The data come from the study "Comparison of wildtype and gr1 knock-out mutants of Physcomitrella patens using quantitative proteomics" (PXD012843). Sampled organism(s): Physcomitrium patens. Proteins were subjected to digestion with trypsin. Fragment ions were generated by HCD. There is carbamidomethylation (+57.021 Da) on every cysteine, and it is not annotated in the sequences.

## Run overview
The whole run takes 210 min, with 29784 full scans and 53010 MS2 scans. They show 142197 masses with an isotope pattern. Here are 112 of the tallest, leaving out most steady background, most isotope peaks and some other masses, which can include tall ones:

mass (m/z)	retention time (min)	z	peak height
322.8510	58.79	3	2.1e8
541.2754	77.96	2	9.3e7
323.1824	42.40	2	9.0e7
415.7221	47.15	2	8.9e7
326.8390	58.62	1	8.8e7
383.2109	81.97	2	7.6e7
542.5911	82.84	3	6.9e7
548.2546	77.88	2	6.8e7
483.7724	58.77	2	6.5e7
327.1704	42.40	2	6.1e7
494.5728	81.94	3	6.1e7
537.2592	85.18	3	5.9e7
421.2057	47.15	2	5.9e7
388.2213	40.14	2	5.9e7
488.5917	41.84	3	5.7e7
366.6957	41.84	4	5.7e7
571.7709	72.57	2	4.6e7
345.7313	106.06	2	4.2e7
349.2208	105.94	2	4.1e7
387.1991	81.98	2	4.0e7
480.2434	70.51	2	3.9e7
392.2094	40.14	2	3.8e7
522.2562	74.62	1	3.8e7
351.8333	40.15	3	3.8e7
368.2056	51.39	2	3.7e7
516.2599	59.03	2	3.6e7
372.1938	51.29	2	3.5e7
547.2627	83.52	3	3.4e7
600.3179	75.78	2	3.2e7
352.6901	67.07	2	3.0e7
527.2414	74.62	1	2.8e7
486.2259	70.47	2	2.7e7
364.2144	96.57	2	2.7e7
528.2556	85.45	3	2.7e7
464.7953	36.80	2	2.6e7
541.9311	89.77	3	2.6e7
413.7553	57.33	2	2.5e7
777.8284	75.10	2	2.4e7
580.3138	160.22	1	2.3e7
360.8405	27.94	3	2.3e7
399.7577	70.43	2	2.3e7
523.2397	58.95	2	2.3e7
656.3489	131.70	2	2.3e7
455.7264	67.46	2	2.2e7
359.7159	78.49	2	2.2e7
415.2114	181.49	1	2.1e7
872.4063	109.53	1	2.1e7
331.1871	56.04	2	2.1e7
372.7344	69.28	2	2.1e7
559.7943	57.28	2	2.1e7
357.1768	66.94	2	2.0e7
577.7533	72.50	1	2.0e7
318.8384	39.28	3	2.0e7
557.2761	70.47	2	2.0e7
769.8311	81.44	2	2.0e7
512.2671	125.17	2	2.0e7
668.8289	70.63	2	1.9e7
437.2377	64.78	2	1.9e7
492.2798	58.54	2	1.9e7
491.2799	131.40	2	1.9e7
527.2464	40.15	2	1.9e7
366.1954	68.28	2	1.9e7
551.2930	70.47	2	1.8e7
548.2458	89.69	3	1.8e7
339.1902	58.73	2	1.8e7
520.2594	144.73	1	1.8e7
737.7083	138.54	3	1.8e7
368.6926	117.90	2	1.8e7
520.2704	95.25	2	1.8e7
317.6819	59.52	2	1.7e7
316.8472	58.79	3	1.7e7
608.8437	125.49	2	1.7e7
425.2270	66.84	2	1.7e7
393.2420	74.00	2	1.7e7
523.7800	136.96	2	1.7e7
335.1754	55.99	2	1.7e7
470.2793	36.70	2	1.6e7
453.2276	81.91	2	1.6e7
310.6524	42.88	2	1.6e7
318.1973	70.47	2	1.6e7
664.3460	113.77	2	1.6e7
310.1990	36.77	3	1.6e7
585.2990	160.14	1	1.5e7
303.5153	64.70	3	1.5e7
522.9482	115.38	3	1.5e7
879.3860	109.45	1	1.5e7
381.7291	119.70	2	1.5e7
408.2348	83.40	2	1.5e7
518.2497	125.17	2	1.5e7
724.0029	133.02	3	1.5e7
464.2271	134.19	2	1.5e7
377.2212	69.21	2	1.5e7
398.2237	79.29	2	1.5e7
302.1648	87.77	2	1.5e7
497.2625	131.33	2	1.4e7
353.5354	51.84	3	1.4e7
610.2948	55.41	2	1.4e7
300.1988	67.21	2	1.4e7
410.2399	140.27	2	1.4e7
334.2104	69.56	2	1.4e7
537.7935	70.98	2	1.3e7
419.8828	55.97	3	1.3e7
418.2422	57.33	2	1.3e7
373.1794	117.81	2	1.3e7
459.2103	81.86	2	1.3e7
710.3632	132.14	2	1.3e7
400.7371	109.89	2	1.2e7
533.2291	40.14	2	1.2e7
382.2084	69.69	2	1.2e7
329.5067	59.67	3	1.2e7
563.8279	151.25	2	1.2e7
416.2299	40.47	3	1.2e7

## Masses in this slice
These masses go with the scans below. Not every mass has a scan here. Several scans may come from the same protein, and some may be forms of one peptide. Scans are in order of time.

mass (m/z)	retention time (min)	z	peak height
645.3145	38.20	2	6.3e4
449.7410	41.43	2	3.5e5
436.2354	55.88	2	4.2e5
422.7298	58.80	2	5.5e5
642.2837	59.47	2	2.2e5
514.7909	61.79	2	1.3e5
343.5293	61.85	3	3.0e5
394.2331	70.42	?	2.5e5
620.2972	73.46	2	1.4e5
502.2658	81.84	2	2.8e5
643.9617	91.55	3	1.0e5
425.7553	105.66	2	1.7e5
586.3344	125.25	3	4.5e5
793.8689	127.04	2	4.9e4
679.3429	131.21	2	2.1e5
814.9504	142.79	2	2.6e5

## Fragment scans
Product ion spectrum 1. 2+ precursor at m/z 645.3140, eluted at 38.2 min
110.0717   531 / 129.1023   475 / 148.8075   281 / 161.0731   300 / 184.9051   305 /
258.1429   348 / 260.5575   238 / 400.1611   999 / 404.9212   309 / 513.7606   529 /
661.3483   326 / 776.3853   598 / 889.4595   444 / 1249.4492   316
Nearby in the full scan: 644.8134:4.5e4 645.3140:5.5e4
Peak annotations: {"y6": 661.3483, "y7 +D": 776.3853, "y8 +I": 889.4595, "y9^2 +H": 513.7606, "b3 +FDH": 400.1611, "y1-H2O": 129.1023, "y2-H2O": 258.1429, "imm H": 110.0717}
Sequences that fit:
#1 FDHIDAADKEK selected as M+1 | very likely
Protein: Heat shock 70 kDa protein 14 (LOC112276629, A0A2K1IF74)

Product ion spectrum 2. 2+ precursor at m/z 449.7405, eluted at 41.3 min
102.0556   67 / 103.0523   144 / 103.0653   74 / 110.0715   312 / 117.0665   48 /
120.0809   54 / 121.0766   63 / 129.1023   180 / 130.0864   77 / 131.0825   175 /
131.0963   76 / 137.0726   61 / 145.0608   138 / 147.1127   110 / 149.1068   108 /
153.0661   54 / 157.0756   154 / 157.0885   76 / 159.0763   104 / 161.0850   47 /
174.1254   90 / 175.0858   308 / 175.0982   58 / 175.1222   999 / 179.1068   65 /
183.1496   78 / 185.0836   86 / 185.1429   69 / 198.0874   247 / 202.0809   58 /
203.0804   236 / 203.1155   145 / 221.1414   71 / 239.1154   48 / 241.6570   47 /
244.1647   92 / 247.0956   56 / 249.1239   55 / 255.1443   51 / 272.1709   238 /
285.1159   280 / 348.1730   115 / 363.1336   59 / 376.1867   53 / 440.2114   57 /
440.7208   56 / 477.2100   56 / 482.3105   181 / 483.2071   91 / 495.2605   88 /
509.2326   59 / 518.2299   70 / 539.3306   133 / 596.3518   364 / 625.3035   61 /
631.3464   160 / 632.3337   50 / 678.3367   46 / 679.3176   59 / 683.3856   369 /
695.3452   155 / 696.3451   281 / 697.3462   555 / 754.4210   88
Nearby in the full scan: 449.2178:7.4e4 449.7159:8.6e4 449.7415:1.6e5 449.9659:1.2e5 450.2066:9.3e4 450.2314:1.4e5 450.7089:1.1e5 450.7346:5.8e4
Peak annotations: {"y2 +PR": 272.1709, "y4 +PI": 482.3105, "y5 +G": 539.3306, "y6 +G": 596.3518, "y7 +S": 683.3856, "y8 +A": 754.4210, "b2 +GS": 145.0608, "y2-NH3": 255.1443, "b3-H2O": 198.0874, "b4-H2O": 285.1159, "a2": 117.0665, "internal SGG": 202.0809}
Sequences that fit:
#1 GSASGGPIPR | near certain
Protein: Protein transport protein Sec61 subunit beta (LOC112296050, A0A2K1IXG3)

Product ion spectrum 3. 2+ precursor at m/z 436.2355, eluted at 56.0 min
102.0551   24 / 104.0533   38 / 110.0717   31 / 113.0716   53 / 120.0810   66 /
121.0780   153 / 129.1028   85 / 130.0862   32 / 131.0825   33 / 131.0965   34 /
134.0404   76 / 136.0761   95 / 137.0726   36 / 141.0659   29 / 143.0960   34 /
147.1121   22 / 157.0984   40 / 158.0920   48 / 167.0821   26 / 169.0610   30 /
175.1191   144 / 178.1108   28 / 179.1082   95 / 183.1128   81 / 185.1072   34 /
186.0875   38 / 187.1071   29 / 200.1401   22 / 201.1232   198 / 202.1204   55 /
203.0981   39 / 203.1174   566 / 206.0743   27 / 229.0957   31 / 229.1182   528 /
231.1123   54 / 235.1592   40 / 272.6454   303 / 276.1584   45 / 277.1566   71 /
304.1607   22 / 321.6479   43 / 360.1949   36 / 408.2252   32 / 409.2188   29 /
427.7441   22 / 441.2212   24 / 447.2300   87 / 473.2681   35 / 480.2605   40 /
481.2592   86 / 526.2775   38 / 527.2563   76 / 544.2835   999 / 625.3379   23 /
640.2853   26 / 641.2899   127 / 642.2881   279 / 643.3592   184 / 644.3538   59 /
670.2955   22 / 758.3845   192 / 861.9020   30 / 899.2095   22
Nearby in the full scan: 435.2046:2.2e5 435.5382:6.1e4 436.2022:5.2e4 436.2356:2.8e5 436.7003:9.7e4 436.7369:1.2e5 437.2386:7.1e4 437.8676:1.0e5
Peak annotations: {"y1 +R": 175.1191, "y3 +NA": 360.1949, "y4 +S": 447.2300, "y5 +P": 544.2835, "y5^2": 272.6454, "y6 +V": 643.3592, "y7 +D": 758.3845, "b2 +ID": 229.1182, "y1-NH3": 158.0920, "y5-H2O": 526.2775, "y5-NH3": 527.2563, "y6-H2O": 625.3379, "a2": 201.1232, "internal NA": 186.0875}
Sequences that fit:
#1 IDVPSNAR | near certain
Protein: a variant or close relative of Heat shock 70 kDa protein 14 (LOC112276629, A0A2K1IF74)

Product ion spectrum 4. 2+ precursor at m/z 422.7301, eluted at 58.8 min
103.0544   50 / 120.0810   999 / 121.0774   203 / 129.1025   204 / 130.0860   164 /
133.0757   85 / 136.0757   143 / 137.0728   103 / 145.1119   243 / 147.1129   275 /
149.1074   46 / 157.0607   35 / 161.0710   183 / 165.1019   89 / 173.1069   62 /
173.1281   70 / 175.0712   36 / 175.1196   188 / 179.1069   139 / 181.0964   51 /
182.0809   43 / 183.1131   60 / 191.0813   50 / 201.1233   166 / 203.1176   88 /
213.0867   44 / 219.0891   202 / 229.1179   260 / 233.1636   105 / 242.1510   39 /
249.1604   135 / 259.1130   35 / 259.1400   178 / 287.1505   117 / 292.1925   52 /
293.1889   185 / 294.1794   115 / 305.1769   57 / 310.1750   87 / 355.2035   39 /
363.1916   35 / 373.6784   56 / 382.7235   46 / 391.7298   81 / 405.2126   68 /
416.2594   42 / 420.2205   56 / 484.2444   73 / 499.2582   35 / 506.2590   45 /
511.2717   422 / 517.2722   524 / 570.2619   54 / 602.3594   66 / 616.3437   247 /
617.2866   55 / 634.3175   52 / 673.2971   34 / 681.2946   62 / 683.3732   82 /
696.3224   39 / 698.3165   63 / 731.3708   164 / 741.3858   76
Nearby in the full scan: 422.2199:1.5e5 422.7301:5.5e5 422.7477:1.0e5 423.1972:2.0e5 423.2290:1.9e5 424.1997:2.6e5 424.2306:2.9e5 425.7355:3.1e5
Peak annotations: {"y1 +R": 175.1196, "y4 +SSA": 420.2205, "y5 +P": 517.2722, "y5^2": 259.1400, "y6 +V": 616.3437, "y7 +D": 731.3708, "b2 +ID": 229.1179, "y5-H2O": 499.2582, "b3-H2O": 310.1750, "a2": 201.1233}
Sequences that fit:
#1 IDVPSSAR | near certain
Protein: Heat shock 70 kDa protein 14 (LOC112276629, A0A2K1IF74)

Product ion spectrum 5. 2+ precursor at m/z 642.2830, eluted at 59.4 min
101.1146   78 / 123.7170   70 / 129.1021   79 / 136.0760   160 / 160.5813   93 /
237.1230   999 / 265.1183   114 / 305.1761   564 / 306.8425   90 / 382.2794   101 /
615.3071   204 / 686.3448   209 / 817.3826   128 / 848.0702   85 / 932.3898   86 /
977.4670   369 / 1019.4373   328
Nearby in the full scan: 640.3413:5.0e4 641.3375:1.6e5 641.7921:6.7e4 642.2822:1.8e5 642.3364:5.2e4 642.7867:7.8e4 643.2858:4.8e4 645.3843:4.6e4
Peak annotations: {"y6": 615.3071, "y7 +A": 686.3448, "y8 +M": 817.3826, "y10 +SD": 1019.4373, "b2 +TY": 265.1183, "y1-H2O": 129.1021, "a2": 237.1230, "imm Y": 136.0760}
Sequences that fit:
#1 TYSDMAGPENAK | very likely
Protein: Uncharacterized protein (LOC112288675, A9SAR7)

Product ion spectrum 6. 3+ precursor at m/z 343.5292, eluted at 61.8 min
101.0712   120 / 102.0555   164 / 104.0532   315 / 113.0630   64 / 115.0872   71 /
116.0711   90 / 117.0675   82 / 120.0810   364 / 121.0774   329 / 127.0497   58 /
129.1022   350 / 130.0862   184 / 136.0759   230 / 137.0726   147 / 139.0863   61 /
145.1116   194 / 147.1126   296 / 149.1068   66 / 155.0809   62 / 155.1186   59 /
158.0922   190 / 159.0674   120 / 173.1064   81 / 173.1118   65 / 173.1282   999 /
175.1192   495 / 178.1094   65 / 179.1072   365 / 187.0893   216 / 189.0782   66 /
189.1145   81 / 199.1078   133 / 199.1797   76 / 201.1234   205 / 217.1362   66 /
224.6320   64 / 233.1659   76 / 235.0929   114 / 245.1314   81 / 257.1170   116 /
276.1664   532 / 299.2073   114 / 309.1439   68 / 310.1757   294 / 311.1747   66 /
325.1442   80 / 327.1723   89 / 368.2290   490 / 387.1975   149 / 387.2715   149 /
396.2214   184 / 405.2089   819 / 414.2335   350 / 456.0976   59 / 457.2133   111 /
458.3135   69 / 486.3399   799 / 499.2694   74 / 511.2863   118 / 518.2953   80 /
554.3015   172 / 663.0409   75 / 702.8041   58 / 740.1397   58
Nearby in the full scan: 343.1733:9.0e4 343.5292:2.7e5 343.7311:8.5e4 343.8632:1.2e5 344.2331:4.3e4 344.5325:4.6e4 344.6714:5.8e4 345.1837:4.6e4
Peak annotations: {"y1 +R": 175.1192, "y2 +T": 276.1664, "y3 +E": 405.2089, "y4 +L": 518.2953, "b3 +KLG": 299.2073, "b4 +D": 414.2335, "b5 +P": 511.2863, "y1-NH3": 158.0922, "y3-H2O": 387.1975, "b4-H2O": 396.2214, "b4-NH3^2": 199.1078, "imm E": 102.0555}
Sequences that fit:
#1 KLGDPLETR | near certain
Protein: Heat shock 70 kDa protein 14 (LOC112276629, A0A2K1IF74)

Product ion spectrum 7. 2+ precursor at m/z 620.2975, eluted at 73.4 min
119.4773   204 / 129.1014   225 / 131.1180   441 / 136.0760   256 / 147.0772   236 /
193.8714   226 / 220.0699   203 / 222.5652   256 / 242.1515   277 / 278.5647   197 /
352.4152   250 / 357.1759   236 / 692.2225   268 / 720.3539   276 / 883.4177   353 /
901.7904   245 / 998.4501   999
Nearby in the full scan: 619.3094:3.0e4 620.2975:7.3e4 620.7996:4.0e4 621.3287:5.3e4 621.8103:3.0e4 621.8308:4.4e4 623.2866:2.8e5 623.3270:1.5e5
Peak annotations: {"y7": 883.4177, "y8 +D": 998.4501, "b2 +LQ": 242.1515, "b3 +D": 357.1759, "b6 +YVT": 720.3539, "imm Y": 136.0760}
Sequences that fit:
#1 LQDYVTESER | very likely
Protein: a variant or close relative of Heat shock 70 kDa protein 14 (LOC112276629, A0A2K1IF74)

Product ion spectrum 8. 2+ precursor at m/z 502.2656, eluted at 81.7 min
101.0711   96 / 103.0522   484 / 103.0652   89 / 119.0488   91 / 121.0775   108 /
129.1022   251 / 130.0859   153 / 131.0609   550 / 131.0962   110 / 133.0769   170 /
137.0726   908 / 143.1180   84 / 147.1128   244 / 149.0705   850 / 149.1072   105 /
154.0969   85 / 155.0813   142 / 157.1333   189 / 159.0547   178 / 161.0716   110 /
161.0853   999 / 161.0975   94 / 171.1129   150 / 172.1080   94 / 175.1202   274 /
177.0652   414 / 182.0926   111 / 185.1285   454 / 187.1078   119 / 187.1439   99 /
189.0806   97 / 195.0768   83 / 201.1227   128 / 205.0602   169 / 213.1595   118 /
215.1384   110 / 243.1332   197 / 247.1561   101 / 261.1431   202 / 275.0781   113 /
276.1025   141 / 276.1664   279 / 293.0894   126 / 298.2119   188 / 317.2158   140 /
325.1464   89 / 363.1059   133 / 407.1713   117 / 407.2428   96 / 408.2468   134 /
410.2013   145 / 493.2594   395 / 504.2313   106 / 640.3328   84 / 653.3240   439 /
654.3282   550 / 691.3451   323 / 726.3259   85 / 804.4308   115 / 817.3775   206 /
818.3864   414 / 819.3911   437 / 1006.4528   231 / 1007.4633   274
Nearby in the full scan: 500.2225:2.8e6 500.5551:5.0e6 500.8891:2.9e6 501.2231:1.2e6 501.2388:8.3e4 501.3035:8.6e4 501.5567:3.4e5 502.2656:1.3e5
Peak annotations: {"y1 +K": 147.1128, "y3 +GL": 317.2158, "y6 +DQM": 691.3451, "y7 +I": 804.4308, "y1-H2O": 129.1022, "y1-NH3": 130.0859, "b2-H2O": 182.0926, "b4-H2O": 410.2013, "b7-H2O": 726.3259, "a1": 101.0711, "a2": 172.1080, "parent-H2O^2": 493.2594}
Sequences that fit:
#1 QAIDQMGLK | very likely
Protein: Uncharacterized protein (LOC112288675, A9SAR7)

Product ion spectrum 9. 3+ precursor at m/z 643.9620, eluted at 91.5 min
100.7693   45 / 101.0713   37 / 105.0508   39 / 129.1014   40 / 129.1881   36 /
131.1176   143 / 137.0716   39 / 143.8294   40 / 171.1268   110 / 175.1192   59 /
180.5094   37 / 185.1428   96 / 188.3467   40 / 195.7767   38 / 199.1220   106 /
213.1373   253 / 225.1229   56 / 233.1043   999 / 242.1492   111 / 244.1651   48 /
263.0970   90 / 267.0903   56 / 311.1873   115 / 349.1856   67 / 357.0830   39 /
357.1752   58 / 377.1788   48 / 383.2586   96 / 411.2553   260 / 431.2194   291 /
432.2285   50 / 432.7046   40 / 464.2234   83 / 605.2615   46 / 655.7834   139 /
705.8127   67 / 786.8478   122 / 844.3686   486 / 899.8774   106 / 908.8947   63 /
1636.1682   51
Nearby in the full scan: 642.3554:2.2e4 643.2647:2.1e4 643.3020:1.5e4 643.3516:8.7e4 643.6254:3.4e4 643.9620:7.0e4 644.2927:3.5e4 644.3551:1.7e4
Peak annotations: {"y1 +R": 175.1192, "y4 +MSA": 464.2234, "y7^2 +RED": 432.7046, "y10^2 +ESE": 605.2615, "y11^2 +T": 655.7834, "y13^2 +YV": 786.8478, "y14^2 +D": 844.3686, "b2 +LQ": 242.1492, "b3 +D": 357.1752, "y15-NH3^2": 899.8774, "b2-NH3": 225.1229, "imm Q": 101.0713}
Sequences that fit:
#1 LQDYVTESEREDMSAR selected as M+1 | very likely
Protein: a variant or close relative of Heat shock 70 kDa protein 14 (LOC112276629, A0A2K1IF74)

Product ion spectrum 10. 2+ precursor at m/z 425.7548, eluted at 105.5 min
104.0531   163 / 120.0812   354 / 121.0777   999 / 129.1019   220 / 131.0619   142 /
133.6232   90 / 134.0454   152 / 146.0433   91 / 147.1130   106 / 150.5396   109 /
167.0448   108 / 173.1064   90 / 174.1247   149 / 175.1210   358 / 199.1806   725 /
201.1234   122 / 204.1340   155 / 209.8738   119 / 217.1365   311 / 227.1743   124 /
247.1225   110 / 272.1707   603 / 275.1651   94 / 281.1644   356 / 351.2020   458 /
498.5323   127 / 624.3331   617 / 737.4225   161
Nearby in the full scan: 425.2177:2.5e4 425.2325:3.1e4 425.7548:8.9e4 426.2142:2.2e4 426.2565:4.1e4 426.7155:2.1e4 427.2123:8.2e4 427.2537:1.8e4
Peak annotations: {"y1 +K": 147.1130, "y2 +G": 204.1340, "y3 +F": 351.2020, "y6 +SSV": 624.3331, "y7 +L": 737.4225, "b2 +IL": 227.1743, "y1-H2O": 129.1019, "a2": 199.1806, "imm F": 120.0812}
Sequences that fit:
#1 ILSSVFGK | near certain
Protein: Heat shock 70 kDa protein 14 (LOC112276629, A0A2K1IF74)

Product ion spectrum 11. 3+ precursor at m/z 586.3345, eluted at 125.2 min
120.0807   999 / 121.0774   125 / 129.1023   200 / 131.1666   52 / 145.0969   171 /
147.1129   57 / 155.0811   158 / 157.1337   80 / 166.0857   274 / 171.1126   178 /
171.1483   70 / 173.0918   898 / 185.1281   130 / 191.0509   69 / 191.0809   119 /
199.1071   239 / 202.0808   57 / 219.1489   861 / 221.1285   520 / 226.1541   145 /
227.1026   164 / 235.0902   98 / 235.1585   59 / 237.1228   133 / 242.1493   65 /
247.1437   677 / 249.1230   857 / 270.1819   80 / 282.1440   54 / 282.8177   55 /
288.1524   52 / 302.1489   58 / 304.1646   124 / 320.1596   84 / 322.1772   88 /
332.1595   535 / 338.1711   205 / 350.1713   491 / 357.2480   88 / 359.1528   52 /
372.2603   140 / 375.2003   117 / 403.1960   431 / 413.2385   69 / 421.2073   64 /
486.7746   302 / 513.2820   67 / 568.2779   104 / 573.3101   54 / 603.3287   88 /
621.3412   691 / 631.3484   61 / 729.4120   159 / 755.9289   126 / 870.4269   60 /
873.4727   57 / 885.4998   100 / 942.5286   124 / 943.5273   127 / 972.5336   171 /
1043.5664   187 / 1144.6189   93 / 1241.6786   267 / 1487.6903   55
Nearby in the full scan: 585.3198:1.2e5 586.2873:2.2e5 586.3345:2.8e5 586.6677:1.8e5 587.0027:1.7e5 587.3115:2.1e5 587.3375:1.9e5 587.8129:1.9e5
Peak annotations: {"y1 +K": 147.1129, "y3 +PK": 372.2603, "y6 +VEE": 729.4120, "y8 +GV": 885.4998, "y9 +G": 942.5286, "y10 +T": 1043.5664, "y11 +T": 1144.6189, "y12 +P": 1241.6786, "y12^2": 621.3412, "y15^2 +VGL": 755.9289, "b2 +VF": 247.1437, "y1-H2O": 129.1023, "y4-H2O^2": 242.1493, "y10-H2O^2": 513.2820, "a2": 219.1489, "internal VGL": 270.1819, "internal FVG": 304.1646, "internal LPTT": 413.2385, "imm F": 120.0807, "y9 isotope": 943.5273}
Sequences that fit:
#1 VFVGLPTTGGVVEEPKK | near certain
Protein: Uncharacterized protein (LOC112288675, A9SAR7)

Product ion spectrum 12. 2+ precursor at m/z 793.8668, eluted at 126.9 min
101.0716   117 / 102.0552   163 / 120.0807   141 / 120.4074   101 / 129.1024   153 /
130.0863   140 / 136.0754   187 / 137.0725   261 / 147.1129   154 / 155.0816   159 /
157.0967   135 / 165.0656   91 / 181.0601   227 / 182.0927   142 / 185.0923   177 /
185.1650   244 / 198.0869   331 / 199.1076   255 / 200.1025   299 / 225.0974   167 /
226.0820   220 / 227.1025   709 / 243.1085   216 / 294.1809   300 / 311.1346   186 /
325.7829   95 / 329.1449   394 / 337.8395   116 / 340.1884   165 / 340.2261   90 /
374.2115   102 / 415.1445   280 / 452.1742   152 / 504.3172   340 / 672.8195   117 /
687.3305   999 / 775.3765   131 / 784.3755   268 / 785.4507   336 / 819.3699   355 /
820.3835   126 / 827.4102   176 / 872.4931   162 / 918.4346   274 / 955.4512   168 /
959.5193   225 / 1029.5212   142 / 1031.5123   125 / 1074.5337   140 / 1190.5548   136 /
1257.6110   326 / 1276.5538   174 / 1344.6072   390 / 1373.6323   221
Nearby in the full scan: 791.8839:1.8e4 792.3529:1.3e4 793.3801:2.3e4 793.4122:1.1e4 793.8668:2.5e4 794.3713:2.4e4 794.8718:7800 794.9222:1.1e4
Peak annotations: {"y1 +K": 147.1129, "y2 +F": 294.1809, "y4 +PI": 504.3172, "y6 +CY": 827.4102, "y10^2": 672.8195, "b2 +QN": 243.1085, "y1-H2O": 129.1024, "y1-NH3": 130.0863, "b2-H2O": 225.0974, "b2-NH3": 226.0820, "b4-NH3": 452.1742, "a1": 101.0716, "imm E": 102.0552, "imm F": 120.0807, "imm Y": 136.0754}
Sequences that fit:
#1 QNPEYQCYPIFK | very likely
Protein: magnesium-protoporphyrin IX monomethyl ester (oxidative) cyclase (LOC112288601, A0A2K1JTW3)

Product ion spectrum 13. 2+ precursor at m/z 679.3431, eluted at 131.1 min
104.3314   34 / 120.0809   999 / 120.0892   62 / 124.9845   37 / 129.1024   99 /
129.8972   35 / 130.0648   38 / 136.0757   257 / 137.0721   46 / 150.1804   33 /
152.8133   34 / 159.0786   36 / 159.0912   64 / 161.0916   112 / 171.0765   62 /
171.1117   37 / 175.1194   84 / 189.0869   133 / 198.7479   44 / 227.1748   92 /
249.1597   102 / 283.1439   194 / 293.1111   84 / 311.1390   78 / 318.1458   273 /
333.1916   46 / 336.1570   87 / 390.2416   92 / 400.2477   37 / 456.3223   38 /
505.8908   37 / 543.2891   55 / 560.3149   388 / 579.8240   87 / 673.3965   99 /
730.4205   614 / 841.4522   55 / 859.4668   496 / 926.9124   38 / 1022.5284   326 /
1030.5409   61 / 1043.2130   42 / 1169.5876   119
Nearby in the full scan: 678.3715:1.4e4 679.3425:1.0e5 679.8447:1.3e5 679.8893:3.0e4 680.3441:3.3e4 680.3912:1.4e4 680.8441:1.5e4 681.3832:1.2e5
Peak annotations: {"y1 +R": 175.1194, "y5": 560.3149, "y6 +I": 673.3965, "y7 +G": 730.4205, "y8 +E": 859.4668, "y9 +Y": 1022.5284, "y10 +F": 1169.5876, "b2 +TS": 189.0869, "b3 +F": 336.1570, "y5-NH3": 543.2891, "y8-H2O": 841.4522, "b2-H2O": 171.0765, "b3-H2O": 318.1458, "a2": 161.0916, "internal GI": 171.1117, "internal FY-CO": 283.1439, "internal YE": 293.1111, "internal FY": 311.1390, "imm F": 120.0809, "imm Y": 136.0757}
Sequences that fit:
#1 TSFYEGIGLNTR | near certain
Protein: magnesium-protoporphyrin IX monomethyl ester (oxidative) cyclase (LOC112288601, A0A2K1JTW3)

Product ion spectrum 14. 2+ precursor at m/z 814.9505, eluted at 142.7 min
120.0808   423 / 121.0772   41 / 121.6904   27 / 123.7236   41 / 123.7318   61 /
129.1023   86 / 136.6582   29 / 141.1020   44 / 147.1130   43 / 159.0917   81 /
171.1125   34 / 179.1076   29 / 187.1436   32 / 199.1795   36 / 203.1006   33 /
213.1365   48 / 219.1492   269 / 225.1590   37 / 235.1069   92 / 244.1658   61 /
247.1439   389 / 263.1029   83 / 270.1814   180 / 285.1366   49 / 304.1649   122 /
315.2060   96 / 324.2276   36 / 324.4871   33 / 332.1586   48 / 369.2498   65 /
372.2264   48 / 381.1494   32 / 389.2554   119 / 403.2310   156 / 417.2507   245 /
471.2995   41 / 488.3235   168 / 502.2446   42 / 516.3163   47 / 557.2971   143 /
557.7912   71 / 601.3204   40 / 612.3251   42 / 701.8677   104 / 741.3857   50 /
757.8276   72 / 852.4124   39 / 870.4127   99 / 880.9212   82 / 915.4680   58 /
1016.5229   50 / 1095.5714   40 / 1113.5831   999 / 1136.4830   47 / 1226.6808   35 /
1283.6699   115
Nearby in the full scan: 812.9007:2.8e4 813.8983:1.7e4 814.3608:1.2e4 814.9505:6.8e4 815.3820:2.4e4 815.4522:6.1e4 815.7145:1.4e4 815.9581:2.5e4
Against scan 11, the neutral mass is about 128.10 Da lighter. Shared peaks include scan 11's b2 and y1. Moved by the same mass: that scan's y3 to 244.1658 (y2 here), y6 to 601.3204 (y5 here), y10 to 915.4680 (y9 here), y11 to 1016.5229 (y10 here), y12 to 1113.5831 (y11 here).
Peak annotations: {"y1 +K": 147.1130, "y2 +P": 244.1658, "y4 +EE": 502.2446, "y5 +V": 601.3204, "y9": 915.4680, "y10 +T": 1016.5229, "y11 +P": 1113.5831, "y11^2": 557.2971, "y12 +L": 1226.6808, "y13 +G": 1283.6699, "b2 +VF": 247.1439, "b4 +VG": 403.2310, "b5 +L": 516.3163, "y1-H2O": 129.1023, "y11-H2O": 1095.5714, "a2": 219.1492, "a5": 488.3235, "internal GL": 171.1125, "internal TT": 203.1006, "internal VGL": 270.1814, "internal FVG": 304.1649, "internal FVGL": 417.2507, "imm F": 120.0808}
Sequences that fit:
#1 VFVGLPTTGGVVEEPK | near certain
Protein: Uncharacterized protein (LOC112288675, A9SAR7)

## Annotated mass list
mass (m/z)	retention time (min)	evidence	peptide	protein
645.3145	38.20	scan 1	FDHIDAADKEK selected as M+1	Heat shock 70 kDa protein 14 (A0A2K1IF74)
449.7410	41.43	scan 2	GSASGGPIPR	Protein transport protein Sec61 subunit beta (A0A2K1IXG3)
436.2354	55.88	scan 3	IDVPSNAR	a variant or close relative of Heat shock 70 kDa protein 14 (A0A2K1IF74)
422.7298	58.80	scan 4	IDVPSSAR	Heat shock 70 kDa protein 14 (A0A2K1IF74)
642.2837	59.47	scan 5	TYSDMAGPENAK	Uncharacterized protein (A9SAR7)
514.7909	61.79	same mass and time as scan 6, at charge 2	KLGDPLETR	Heat shock 70 kDa protein 14 (A0A2K1IF74)
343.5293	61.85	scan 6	KLGDPLETR	Heat shock 70 kDa protein 14 (A0A2K1IF74)
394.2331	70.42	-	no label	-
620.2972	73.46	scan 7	LQDYVTESER	a variant or close relative of Heat shock 70 kDa protein 14 (A0A2K1IF74)
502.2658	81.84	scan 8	QAIDQMGLK	Uncharacterized protein (A9SAR7)
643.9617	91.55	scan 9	LQDYVTESEREDMSAR selected as M+1	a variant or close relative of Heat shock 70 kDa protein 14 (A0A2K1IF74)
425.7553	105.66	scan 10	ILSSVFGK	Heat shock 70 kDa protein 14 (A0A2K1IF74)
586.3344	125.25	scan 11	VFVGLPTTGGVVEEPKK	Uncharacterized protein (A9SAR7)
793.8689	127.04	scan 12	QNPEYQCYPIFK	magnesium-protoporphyrin IX monomethyl ester (oxidative) cyclase (A0A2K1JTW3)
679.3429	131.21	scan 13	TSFYEGIGLNTR	magnesium-protoporphyrin IX monomethyl ester (oxidative) cyclase (A0A2K1JTW3)
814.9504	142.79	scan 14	VFVGLPTTGGVVEEPK	Uncharacterized protein (A9SAR7)

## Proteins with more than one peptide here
- Scans 1, 3, 4, 6, 7, 9 and 10: 7 peptides of Heat shock 70 kDa protein 14 (LOC112276629, A0A2K1IF74) or of its close relatives.
- Scans 5, 8, 11 and 14: 4 peptides of Uncharacterized protein (LOC112288675, A9SAR7). These scans cover residues 170-181, 324-332 and 362-378 of its 379 residues.
- Scans 12 and 13: 2 peptides of magnesium-protoporphyrin IX monomethyl ester (oxidative) cyclase (LOC112288601, A0A2K1JTW3). These scans cover residues 250-261 and 316-327 of its 423 residues.